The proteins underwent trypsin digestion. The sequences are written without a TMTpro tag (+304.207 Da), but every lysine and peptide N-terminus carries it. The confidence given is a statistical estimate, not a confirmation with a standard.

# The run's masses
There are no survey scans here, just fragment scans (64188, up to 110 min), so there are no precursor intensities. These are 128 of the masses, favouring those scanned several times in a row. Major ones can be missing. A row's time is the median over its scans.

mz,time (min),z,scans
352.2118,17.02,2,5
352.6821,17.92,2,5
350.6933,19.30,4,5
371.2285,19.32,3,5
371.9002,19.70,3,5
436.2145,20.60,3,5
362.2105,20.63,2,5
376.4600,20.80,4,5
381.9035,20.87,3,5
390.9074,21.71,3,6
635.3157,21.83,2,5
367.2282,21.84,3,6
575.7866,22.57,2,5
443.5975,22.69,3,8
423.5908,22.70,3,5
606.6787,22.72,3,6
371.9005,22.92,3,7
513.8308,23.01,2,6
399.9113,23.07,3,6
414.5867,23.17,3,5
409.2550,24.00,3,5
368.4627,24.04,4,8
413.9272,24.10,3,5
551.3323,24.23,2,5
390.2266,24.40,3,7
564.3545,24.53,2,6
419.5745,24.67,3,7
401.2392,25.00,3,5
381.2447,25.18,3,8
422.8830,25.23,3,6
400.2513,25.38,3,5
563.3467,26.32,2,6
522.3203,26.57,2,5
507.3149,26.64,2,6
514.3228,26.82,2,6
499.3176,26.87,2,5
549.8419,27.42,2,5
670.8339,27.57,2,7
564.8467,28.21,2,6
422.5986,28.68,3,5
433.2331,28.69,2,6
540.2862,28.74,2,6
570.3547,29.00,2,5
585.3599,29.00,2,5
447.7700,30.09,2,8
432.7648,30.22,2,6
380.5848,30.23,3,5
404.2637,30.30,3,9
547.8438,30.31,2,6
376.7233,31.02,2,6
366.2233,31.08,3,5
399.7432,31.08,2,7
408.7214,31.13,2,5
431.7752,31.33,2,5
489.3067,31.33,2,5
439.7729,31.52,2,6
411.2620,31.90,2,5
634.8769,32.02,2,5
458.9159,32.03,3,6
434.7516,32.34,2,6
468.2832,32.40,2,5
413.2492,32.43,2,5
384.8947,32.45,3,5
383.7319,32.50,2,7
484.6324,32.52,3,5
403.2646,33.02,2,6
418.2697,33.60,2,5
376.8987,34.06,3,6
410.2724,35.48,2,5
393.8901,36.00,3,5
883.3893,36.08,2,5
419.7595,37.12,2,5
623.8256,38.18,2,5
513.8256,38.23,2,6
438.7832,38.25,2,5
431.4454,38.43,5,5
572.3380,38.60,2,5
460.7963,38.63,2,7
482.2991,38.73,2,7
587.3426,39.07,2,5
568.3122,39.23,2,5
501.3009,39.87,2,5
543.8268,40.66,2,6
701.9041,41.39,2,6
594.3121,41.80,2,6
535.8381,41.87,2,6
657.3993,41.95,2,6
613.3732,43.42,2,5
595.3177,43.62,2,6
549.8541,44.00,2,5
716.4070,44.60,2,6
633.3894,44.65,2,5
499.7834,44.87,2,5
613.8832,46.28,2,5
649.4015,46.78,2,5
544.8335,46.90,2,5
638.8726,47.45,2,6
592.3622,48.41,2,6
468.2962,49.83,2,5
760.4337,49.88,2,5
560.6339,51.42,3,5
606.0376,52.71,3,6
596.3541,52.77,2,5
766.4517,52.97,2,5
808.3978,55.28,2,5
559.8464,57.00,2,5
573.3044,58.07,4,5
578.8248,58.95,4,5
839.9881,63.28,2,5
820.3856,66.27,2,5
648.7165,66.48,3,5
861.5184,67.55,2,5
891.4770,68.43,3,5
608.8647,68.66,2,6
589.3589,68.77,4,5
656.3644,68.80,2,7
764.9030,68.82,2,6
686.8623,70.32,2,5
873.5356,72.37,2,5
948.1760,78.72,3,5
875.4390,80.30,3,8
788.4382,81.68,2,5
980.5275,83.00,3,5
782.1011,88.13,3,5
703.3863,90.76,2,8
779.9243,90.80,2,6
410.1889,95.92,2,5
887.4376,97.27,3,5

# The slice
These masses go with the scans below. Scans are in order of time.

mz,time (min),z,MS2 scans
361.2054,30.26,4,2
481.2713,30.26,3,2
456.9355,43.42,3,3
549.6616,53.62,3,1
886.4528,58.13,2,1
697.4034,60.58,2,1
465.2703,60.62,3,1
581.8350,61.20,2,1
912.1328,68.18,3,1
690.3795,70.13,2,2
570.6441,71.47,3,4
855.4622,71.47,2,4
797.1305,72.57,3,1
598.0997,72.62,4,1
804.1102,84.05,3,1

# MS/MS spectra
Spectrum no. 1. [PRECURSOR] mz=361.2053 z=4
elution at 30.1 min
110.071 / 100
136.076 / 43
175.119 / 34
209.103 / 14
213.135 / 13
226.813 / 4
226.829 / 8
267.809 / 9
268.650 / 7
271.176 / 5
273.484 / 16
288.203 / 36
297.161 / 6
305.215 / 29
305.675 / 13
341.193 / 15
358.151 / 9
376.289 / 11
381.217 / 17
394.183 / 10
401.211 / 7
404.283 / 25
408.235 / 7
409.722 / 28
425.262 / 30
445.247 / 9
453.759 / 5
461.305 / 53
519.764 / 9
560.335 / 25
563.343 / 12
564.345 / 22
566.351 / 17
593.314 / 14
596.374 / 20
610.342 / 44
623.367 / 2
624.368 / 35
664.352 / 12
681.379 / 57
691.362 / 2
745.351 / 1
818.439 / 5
Assigned peaks: 110.071 (Imm-H); 681.379 (y6); 461.305 (b2); 610.342 (y5); 136.076 (Imm-Y); 288.203 (y2); 624.368 (b3); 175.119 (y1); 425.262 (y3); 305.215 (intact tag); 409.722 (y7^2); 404.283 (b1); 596.374 (a3); 381.217 (b4^2); 273.484 (y7^3); 341.193 (y6^2); 209.103 (int HA); 593.314 (y5-NH3); 213.135 (y3^2); 305.675 (y5^2); 664.352 (y6-NH3); 376.289 (a1); 394.183 (int HAGQ); 445.247 (b6^2); 358.151 (int GYH); 519.764 (y9^2); 268.650 (y4-NH3^2); 408.235 (y3-NH3); 401.211 (y7-NH3^2); 297.161 (y5-NH3^2); 818.439 (y7); 271.176 (y2-NH3)
Sequences that fit:
* VGYHAGQHIR	0.99

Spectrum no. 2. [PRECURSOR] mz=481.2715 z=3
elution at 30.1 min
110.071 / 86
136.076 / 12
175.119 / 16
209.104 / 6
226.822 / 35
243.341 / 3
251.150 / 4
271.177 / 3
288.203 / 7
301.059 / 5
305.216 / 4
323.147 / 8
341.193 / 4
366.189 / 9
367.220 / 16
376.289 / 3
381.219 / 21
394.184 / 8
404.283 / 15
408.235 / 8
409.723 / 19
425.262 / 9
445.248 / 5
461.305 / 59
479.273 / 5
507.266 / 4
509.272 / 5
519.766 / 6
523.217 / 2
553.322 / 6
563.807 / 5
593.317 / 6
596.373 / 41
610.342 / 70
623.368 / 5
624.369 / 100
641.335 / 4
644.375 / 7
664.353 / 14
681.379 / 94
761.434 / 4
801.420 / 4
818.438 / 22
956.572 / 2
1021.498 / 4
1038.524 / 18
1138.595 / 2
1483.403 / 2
The same neutral mass as scan 1, in a different charge state and at about the same time. The peaks in common include that scan's y2, y3, y5, y6, y6^2, y7, y7^2 and y9^2.
Assigned peaks: 624.369 (b3); 681.379 (y6); 110.071 (Imm-H); 610.342 (y5); 461.305 (b2); 596.373 (a3); 818.438 (y7); 381.219 (b4^2); 409.723 (y7^2); 1038.524 (y9); 175.119 (y1); 404.283 (b1); 664.353 (y6-NH3); 136.076 (Imm-Y); 425.262 (y3); 323.147 (int GQH); 408.235 (y3-NH3); 394.184 (int HAGQ); 288.203 (y2); 593.317 (y5-NH3); 553.322 (y4); 519.766 (y9^2); 209.104 (int HA); 445.248 (b6^2); 509.272 (b7^2); 251.150 (int HI); 305.216 (intact tag); 341.193 (y6^2); 801.420 (y7-NH3); 761.434 (b4); 1021.498 (y9-NH3); 376.289 (a1); 271.177 (y2-NH3)
Sequences that fit:
* VGYHAGQHIR	0.99

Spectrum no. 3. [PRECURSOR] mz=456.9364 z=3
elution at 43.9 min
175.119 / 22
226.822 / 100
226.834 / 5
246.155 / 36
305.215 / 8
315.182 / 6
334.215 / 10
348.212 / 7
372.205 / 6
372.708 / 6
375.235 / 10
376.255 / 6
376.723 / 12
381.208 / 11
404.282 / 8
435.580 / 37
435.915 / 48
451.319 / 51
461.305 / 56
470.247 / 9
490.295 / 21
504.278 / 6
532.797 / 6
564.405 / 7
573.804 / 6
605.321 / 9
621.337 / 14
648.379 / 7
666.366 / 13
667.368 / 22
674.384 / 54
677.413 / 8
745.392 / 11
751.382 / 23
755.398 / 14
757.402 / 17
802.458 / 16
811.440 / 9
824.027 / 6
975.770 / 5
Assigned peaks: 461.305 (b2); 674.384 (y6); 175.119 (y1); 376.723 (b5^2); 375.235 (y3); 811.440 (y7); 305.215 (intact tag); 404.282 (b1); 348.212 (b4^2); 504.278 (y4)
Sequences that fit:
* VGPHGLETVR	0.99

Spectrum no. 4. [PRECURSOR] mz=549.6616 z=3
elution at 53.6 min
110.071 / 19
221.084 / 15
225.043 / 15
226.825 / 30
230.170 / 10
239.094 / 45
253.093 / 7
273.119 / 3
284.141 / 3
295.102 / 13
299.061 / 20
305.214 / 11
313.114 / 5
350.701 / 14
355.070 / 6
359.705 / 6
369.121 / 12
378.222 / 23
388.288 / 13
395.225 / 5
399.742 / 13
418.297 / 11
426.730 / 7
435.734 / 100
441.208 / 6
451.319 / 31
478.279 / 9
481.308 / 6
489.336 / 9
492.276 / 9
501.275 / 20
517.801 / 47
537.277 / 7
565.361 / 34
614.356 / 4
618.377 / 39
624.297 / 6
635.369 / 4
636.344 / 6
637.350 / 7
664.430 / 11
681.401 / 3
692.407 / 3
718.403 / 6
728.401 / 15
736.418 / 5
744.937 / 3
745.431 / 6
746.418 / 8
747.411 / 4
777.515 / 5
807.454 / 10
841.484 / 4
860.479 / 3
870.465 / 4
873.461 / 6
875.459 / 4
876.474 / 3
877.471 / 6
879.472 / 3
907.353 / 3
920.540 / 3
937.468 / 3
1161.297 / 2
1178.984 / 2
Assigned peaks: 435.734 (b5^2); 618.377 (b3); 565.361 (y2); 451.319 (y1); 378.222 (b4^2); 110.071 (Imm-H); 305.214 (intact tag); 418.297 (b1); 664.430 (y3); 492.276 (b6^2); 489.336 (b2); 426.730 (b5-H2O^2); 777.515 (y4); 870.465 (b5)
Sequences that fit:
* LAEHDLVNK	0.99
Probably mixed in: ATGTTAINLPAGTR, 3+, precursor 549.98. Ions: 501.275 (y5); 635.369 (b4); 728.401 (y7); 736.418 (b5); 807.454 (b6); 841.484 (y8); 920.540 (b7)

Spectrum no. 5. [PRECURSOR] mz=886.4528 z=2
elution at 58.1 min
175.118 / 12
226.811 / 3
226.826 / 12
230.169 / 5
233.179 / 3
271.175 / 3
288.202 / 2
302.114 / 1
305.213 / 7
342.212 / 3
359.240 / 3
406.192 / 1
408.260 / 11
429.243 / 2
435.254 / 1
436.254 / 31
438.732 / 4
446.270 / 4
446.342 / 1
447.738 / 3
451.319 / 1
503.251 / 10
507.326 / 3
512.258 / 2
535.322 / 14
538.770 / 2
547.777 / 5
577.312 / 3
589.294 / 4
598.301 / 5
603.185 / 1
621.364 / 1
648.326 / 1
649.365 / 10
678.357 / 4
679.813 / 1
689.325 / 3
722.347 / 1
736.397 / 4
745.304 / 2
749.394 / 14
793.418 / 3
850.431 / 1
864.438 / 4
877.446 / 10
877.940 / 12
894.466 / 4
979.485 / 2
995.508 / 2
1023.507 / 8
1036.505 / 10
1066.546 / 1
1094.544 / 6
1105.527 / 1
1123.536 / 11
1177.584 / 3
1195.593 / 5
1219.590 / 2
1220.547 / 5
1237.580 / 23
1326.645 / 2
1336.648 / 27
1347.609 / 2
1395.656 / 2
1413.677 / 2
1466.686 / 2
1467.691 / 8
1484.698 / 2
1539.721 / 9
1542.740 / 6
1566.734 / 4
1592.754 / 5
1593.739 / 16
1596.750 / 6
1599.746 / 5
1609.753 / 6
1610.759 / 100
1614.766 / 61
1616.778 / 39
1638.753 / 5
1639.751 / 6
Assigned peaks: 436.254 (b1); 1336.648 (y13); 1237.580 (y12); 749.394 (y7); 535.322 (b2); 877.940 (p-NH3^2); 175.118 (y1); 1123.536 (y11); 408.260 (a1); 649.365 (b3); 877.446 (p-H2O^2); 1036.505 (y10); 1023.507 (b7); 305.213 (intact tag); 1094.544 (b8); 1220.547 (y12-NH3); 1195.593 (b9); 736.397 (b4); 894.466 (b6); 446.270 (y4); 678.357 (y6); 271.175 (y2-NH3); 1177.584 (b9-H2O); 507.326 (a2); 342.212 (y3-NH3); 793.418 (b5); 577.312 (y5); 359.240 (y3); 288.202 (y2); 979.485 (y9); 1484.698 (b12); 429.243 (y4-NH3); 1395.656 (b11-H2O); 995.508 (a7); 1466.686 (b12-H2O); 1105.527 (y11-H2O); 621.364 (a3); 1066.546 (a8)
Sequences that fit:
* MVNSGTEATMSAIR	0.99

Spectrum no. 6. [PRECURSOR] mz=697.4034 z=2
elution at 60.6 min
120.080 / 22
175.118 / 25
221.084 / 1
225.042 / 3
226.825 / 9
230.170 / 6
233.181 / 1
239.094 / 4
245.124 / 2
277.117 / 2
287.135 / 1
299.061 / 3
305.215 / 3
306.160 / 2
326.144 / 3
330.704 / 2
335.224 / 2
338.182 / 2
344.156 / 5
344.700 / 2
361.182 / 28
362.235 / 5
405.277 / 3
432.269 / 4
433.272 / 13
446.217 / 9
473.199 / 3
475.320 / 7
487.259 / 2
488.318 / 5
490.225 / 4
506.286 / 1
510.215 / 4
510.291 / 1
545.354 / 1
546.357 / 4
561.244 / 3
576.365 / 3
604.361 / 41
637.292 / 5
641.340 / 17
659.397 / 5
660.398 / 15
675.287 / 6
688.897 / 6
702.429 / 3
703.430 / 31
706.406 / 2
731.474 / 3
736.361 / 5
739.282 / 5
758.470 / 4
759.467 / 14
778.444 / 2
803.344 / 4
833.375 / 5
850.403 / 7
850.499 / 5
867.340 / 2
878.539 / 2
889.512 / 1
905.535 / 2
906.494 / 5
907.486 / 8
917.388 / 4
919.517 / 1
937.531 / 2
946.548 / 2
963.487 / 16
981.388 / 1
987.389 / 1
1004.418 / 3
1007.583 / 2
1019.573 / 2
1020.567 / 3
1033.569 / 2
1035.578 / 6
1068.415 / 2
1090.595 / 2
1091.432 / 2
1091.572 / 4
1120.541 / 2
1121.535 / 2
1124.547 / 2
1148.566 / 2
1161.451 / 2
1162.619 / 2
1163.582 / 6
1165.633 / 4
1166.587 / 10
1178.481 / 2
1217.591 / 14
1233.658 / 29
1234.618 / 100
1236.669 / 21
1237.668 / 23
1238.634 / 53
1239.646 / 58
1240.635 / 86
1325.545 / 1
Assigned peaks: 175.118 (y1); 688.897 (p-NH3^2); 362.235 (b1); 488.318 (y4); 906.494 (b7); 305.215 (intact tag); 245.124 (y2-NH3); 1019.573 (b8); 706.406 (b5); 344.700 (y6^2); 506.286 (b3)
Sequences that fit:
* GSGISAEILSR	0.90
Probably mixed in: GIEVFSSSNQNDGM(ox)MR, 3+, precursor 698.00. Ions: 306.160 (y2); 475.320 (b2); 510.215 (y4); 604.361 (b3); 703.430 (b4); 739.282 (y6); 850.499 (b5); 867.340 (y7); 937.531 (b6); 981.388 (y8); 1068.415 (y9)

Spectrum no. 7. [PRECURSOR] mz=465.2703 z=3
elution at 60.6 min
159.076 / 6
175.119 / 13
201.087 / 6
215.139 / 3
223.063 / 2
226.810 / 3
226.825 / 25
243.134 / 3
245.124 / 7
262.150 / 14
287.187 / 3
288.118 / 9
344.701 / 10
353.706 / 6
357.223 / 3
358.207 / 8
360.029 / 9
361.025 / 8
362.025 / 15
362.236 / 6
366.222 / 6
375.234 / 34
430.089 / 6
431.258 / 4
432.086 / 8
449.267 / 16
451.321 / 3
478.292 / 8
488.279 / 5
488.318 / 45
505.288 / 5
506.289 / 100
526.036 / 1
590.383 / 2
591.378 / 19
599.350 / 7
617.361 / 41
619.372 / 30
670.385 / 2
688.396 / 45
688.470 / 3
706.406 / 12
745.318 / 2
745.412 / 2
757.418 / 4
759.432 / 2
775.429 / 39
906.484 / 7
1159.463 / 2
The same neutral mass as scan 6, at another charge and at about the same time. Recurring here: that scan's b1, b3, b5, b7, y1, y4 and y6^2.
Assigned peaks: 506.289 (b3); 488.318 (y4); 688.396 (y6); 617.361 (y5); 775.429 (y7); 375.234 (y3); 619.372 (b4); 591.378 (a4); 449.267 (b2); 262.150 (y2); 175.119 (y1); 706.406 (b5); 344.701 (y6^2); 288.118 (int SAE); 478.292 (a3); 358.207 (y3-NH3); 906.484 (b7); 245.124 (y2-NH3); 599.350 (y5-H2O); 159.076 (int SA); 201.087 (int AE); 362.236 (b1); 488.279 (b3-H2O); 757.418 (y7-H2O); 431.258 (b2-H2O); 243.134 (int EI); 215.139 (int EI-CO); 357.223 (y3-H2O); 759.432 (b6-H2O); 670.385 (y6-H2O)
Sequences that fit:
* GSGISAEILSR	0.99

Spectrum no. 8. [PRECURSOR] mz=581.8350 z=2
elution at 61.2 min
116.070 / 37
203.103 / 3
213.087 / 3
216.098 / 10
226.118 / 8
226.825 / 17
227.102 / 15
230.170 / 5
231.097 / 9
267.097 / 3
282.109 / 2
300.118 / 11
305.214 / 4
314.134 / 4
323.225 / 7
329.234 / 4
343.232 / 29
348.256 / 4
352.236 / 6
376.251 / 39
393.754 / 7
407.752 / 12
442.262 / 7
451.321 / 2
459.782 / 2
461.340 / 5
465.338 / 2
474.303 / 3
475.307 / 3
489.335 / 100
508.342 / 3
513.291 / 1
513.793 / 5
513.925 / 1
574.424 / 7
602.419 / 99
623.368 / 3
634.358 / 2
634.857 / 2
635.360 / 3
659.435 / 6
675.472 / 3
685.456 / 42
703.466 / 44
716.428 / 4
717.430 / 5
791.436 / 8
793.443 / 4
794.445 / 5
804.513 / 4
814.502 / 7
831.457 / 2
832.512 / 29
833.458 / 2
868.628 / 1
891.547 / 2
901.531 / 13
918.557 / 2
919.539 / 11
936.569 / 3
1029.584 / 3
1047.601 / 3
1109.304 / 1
Assigned peaks: 489.335 (b2); 602.419 (b3); 703.466 (b4); 685.456 (b4-H2O); 376.251 (b1); 116.070 (y1); 832.512 (b5); 227.102 (y2-NH3); 901.531 (b6-H2O); 919.539 (b6); 216.098 (int SQ); 231.097 (int TE); 226.118 (y2-H2O); 574.424 (a3); 814.502 (b5-H2O); 461.340 (a2); 305.214 (intact tag); 348.256 (a1); 804.513 (a5); 314.134 (y3-NH3); 213.087 (int TE-H2O); 1047.601 (b7); 1029.584 (b7-H2O); 675.472 (a4); 203.103 (int TE-CO); 891.547 (a6)
Sequences that fit:
* ALLTESQP	0.99

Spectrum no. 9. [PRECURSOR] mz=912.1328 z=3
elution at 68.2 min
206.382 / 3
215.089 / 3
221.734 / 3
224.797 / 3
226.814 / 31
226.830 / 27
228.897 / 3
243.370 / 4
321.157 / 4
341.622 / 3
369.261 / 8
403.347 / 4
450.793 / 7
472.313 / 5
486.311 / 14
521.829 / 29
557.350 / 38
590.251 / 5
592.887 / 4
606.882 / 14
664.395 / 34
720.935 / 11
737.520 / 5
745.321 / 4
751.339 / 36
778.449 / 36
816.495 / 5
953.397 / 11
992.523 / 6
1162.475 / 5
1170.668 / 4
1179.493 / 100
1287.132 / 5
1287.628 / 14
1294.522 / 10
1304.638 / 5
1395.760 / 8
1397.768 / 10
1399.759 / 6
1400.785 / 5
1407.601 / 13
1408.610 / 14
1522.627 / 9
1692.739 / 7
Assigned peaks: 1179.493 (y9); 557.350 (b5^2); 751.339 (y5); 778.449 (b9^2); 664.395 (b7^2); 521.829 (b4^2); 606.882 (b6^2); 1408.610 (y11 13C); 486.311 (b3^2); 1407.601 (y11); 953.397 (y7); 720.935 (b8^2); 1294.522 (y10); 1522.627 (y12); 369.261 (b1^2); 450.793 (b2^2); 1692.739 (y14); 992.523 (b13^2); 1162.475 (y9-NH3); 590.251 (y9^2); 737.520 (b1); 321.157 (y2-NH3)
Sequences that fit:
* KYAAAVDLDPESDSYYYR	0.99

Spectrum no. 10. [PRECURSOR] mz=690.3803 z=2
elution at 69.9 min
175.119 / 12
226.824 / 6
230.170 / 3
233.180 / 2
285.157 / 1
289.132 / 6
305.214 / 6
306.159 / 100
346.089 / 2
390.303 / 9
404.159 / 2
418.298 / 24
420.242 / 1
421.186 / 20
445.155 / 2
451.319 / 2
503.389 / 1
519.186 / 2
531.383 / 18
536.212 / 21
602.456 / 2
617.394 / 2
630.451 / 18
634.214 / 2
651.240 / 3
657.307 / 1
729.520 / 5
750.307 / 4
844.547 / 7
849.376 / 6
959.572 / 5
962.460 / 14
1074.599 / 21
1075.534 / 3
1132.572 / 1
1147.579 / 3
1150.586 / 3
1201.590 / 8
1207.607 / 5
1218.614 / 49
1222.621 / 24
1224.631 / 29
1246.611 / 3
Assigned peaks: 306.159 (y2); 418.298 (b1); 536.212 (y4); 1074.599 (b7); 421.186 (y3); 630.451 (b3); 531.383 (b2); 962.460 (y8); 175.119 (y1); 390.303 (a1); 844.547 (b5); 305.214 (intact tag); 289.132 (y2-NH3); 849.376 (y7); 729.520 (b4); 959.572 (b6); 750.307 (y6); 651.240 (y5); 346.089 (int DDD); 404.159 (y3-NH3); 519.186 (y4-NH3); 445.155 (int VDDD); 602.456 (a3); 634.214 (y5-NH3); 503.389 (a2)
Sequences that fit:
* ILVVDDDMR	0.99

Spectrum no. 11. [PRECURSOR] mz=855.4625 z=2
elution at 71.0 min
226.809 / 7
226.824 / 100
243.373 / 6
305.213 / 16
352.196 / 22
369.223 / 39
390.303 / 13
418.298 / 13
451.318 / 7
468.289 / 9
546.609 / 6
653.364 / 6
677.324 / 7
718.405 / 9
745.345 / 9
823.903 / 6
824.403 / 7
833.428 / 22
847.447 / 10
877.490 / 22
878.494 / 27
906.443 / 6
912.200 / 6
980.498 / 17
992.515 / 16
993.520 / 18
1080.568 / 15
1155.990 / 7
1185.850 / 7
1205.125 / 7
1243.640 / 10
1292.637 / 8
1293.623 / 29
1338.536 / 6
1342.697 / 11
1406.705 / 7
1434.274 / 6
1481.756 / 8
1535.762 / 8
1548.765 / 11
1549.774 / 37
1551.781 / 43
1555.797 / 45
Assigned peaks: 369.223 (y3); 833.428 (b5); 877.490 (y7); 352.196 (y3-NH3); 993.520 (y8 13C); 980.498 (b6); 992.515 (y8); 305.213 (intact tag); 418.298 (b1); 390.303 (a1); 718.405 (b4); 468.289 (y4); 1292.637 (y11)
Sequences that fit:
* LGQDDFVYVPPR	0.99

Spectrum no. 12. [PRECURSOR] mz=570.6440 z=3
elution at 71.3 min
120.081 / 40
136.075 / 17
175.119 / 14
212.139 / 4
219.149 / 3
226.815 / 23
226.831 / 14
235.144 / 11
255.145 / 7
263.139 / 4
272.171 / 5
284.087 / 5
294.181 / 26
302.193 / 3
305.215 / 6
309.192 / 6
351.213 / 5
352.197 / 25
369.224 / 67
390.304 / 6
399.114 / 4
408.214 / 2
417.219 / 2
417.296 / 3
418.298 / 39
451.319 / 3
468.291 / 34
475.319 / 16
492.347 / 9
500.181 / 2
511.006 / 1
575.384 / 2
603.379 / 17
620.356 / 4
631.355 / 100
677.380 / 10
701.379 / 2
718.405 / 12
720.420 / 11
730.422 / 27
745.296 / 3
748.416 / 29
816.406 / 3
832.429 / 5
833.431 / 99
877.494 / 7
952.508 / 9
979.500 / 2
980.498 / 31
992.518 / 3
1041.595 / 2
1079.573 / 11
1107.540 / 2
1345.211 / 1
The same neutral mass as scan 11, in a different charge state and at about the same time. Shared peaks include that scan's b1, b4, b5, b6, y3, y4, y7 and y8.
Assigned peaks: 631.355 (y5); 833.431 (b5); 369.224 (y3); 120.081 (Imm-F); 418.298 (b1); 468.291 (y4); 980.498 (b6); 730.422 (y6); 294.181 (int VPP); 352.197 (y3-NH3); 603.379 (b3); 136.075 (Imm-Y); 475.319 (b2); 175.119 (y1); 718.405 (b4); 235.144 (int VY-CO); 1079.573 (b7); 952.508 (a6); 877.494 (y7); 255.145 (y2-NH3); 305.215 (intact tag); 390.304 (a1); 272.171 (y2); 351.213 (y3-H2O); 263.139 (int VY); 816.406 (b5-NH3); 992.518 (y8); 575.384 (a3); 1107.540 (y9); 701.379 (b4-NH3)
Sequences that fit:
* LGQDDFVYVPPR	0.99

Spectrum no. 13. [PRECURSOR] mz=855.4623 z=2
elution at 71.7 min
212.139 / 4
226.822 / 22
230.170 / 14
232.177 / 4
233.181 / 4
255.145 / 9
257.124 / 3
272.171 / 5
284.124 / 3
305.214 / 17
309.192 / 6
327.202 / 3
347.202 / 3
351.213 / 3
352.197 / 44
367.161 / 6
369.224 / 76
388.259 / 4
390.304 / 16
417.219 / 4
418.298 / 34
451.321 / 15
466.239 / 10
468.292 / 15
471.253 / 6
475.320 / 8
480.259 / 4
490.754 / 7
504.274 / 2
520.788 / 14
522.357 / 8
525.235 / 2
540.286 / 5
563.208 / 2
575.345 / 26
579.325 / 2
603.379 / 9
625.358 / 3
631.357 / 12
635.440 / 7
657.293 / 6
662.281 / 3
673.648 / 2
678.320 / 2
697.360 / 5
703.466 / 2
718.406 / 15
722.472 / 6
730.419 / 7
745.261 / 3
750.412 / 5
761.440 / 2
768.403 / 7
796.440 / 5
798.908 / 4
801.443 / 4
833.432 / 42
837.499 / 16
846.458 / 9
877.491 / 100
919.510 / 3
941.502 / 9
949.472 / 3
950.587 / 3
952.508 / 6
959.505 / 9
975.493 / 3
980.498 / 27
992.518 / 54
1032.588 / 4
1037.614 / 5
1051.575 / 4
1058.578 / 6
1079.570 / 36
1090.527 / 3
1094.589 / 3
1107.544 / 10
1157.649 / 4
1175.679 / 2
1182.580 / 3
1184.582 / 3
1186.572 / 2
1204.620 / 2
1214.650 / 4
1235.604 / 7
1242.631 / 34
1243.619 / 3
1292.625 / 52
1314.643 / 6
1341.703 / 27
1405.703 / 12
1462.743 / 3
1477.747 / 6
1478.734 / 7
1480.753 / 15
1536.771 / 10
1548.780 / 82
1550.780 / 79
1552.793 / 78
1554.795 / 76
The same neutral mass as scan 12, in a different charge state and at about the same time. Recurring here: scan 12's y2, y3, y4, y5, y6, y7, y8 and y9.
Assigned peaks: 877.491 (y7); 369.224 (y3); 992.518 (y8); 1292.625 (y11); 352.197 (y3-NH3); 833.432 (b5); 1079.570 (b7); 1242.631 (b8); 418.298 (b1); 980.498 (b6); 1341.703 (b9); 305.214 (intact tag); 390.304 (a1); 718.406 (b4); 468.292 (y4); 631.357 (y5); 1107.544 (y9); 255.145 (y2-NH3); 846.458 (p-H2O^2); 603.379 (b3); 475.320 (b2); 1235.604 (y10); 730.419 (y6); 952.508 (a6); 272.171 (y2); 1051.575 (a7); 351.213 (y3-H2O); 1090.527 (y9-NH3); 975.493 (y8-NH3); 525.235 (int DFVY)
Sequences that fit:
* LGQDDFVYVPPR	0.99
Probably mixed in: QAAPEGTVVGAQISIDSLAK, 3+, precursor 855.16. Ions: 451.321 (y1); 522.357 (y2); 575.345 (b3); 635.440 (y3); 722.472 (y4); 801.443 (b5); 837.499 (y5); 950.587 (y6); 959.505 (b7); 1037.614 (y7); 1058.578 (b8); 1157.649 (b9)

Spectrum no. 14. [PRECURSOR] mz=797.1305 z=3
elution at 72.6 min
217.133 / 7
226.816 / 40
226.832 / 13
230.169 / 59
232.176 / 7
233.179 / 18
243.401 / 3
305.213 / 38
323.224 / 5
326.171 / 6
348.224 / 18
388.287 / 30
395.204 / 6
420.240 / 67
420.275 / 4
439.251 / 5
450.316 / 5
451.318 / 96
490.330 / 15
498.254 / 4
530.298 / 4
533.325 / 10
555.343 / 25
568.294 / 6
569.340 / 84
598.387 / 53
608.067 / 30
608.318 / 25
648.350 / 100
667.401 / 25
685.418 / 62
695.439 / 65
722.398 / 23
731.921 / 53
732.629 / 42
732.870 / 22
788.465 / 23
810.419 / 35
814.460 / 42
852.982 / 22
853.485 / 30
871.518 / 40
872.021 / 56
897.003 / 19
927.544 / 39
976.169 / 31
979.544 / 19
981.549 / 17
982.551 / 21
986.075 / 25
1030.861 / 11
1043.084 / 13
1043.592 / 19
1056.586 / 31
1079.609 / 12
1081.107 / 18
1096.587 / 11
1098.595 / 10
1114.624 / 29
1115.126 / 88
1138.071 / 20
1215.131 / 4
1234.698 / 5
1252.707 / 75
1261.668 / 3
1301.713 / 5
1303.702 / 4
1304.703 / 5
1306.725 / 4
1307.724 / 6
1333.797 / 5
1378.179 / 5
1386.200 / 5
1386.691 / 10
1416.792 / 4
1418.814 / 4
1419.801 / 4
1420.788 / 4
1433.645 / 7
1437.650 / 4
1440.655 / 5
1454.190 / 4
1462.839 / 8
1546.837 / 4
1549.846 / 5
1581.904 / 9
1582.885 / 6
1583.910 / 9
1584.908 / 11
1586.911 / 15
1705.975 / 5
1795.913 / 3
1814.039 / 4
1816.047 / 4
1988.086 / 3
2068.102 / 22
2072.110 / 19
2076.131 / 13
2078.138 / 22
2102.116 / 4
Assigned peaks: 648.350 (b3); 451.318 (y1); 569.340 (b5^2); 1252.707 (y8); 420.240 (b1); 685.418 (y3); 872.021 (y10^2 13C); 598.387 (y2); 731.921 (b8^2); 814.460 (y4); 871.518 (y10^2); 927.544 (y5); 305.213 (intact tag); 1056.586 (y6); 853.485 (b10^2 13C); 667.401 (b7^2); 788.465 (b9^2); 852.982 (b10^2); 490.330 (int GK); 533.325 (b2); 1462.839 (b8); 568.294 (int PVELE); 326.171 (int PVE); 1333.797 (b7); 439.251 (int PVEL); 1234.698 (y8-H2O)
Sequences that fit:
* DLDGKPVELESFK	0.99

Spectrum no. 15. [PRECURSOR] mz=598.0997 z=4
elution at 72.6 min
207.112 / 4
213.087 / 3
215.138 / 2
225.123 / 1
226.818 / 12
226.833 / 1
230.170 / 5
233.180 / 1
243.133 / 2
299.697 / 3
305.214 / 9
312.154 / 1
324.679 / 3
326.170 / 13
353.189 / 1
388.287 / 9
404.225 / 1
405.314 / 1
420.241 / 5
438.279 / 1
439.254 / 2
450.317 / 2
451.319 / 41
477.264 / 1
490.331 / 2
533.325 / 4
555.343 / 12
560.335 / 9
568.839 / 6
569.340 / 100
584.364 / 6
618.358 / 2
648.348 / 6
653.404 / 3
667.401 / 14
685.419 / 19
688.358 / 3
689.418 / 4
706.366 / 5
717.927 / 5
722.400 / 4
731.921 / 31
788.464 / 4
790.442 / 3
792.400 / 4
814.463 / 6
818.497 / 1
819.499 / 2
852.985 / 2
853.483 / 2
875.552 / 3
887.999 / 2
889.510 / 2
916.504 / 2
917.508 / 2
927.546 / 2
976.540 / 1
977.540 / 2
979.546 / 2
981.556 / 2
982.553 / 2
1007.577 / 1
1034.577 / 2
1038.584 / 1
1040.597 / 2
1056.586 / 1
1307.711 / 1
Same neutral mass as scan 14, at another charge and at about the same time. Shared peaks include scan 14's b8^2, b9^2, b10^2, y1, y3, y4, y5 and y6.
Assigned peaks: 569.340 (b5^2); 451.319 (y1); 731.921 (b8^2); 685.419 (y3); 667.401 (b7^2); 326.170 (int PVE); 560.335 (b5-H2O^2); 305.214 (intact tag); 814.463 (y4); 648.348 (b3); 420.241 (b1); 788.464 (b9^2); 533.325 (b2); 299.697 (y2^2); 215.138 (int EL-CO); 243.133 (int EL); 853.483 (b10^2 13C); 490.331 (int GK); 852.985 (b10^2); 439.254 (int PVEL); 927.546 (y5); 1038.584 (y6-H2O); 1056.586 (y6); 225.123 (int EL-H2O)
Sequences that fit:
* DLDGKPVELESFK	0.99

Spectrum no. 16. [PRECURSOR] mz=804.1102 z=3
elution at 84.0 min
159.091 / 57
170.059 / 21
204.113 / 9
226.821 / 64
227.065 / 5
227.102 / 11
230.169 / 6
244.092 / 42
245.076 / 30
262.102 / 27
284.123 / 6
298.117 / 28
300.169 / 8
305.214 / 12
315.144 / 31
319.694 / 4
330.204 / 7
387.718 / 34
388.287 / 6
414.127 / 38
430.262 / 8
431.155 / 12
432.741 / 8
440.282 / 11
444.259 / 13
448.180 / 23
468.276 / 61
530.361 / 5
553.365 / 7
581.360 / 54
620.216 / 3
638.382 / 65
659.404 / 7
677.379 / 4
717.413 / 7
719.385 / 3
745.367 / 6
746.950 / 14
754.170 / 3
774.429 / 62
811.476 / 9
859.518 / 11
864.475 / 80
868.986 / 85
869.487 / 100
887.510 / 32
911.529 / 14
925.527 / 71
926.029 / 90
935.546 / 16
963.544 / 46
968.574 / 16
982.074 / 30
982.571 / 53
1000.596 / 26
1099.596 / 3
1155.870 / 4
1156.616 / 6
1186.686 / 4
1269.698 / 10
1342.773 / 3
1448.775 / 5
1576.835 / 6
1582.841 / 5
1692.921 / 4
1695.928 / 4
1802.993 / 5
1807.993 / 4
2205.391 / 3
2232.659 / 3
Assigned peaks: 869.487 (b10^2 13C); 926.029 (b11^2 13C); 868.986 (b10^2); 864.475 (b5); 925.527 (b11^2); 638.382 (b3); 774.429 (int PKED); 468.276 (b1); 159.091 (Imm-W); 581.360 (b2); 982.571 (b12^2 13C); 963.544 (b6); 244.092 (y2-H2O); 887.510 (int PKEDL); 315.144 (int WQ); 982.074 (b12^2); 245.076 (y2-NH3); 262.102 (y2); 1000.596 (int PKEDLI); 448.180 (y3); 935.546 (a6); 746.950 (b8^2); 431.155 (y3-NH3); 305.214 (intact tag); 440.282 (a1); 227.102 (int PE); 811.476 (b9^2); 300.169 (int IW); 659.404 (int PKE); 553.365 (a2); 284.123 (int GPE); 530.361 (int PK); 677.379 (int KED)
Sequences that fit:
* YIGPEVPKEDLIWQD	0.90
* YLGPEVPKEDLIWQD	0.05
These differ only by I and L, which have the same mass.

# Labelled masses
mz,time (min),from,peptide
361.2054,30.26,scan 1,VGYHAGQHIR
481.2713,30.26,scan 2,VGYHAGQHIR
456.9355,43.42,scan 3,VGPHGLETVR
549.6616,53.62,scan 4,LAEHDLVNK
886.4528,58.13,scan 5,MVNSGTEATMSAIR
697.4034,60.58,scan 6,GSGISAEILSR
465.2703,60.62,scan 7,GSGISAEILSR
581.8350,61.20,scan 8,ALLTESQP
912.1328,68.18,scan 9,KYAAAVDLDPESDSYYYR
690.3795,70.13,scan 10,ILVVDDDMR
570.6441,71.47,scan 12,LGQDDFVYVPPR
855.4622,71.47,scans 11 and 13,LGQDDFVYVPPR
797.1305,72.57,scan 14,DLDGKPVELESFK
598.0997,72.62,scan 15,DLDGKPVELESFK
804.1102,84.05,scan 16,YIGPEVPKEDLIWQD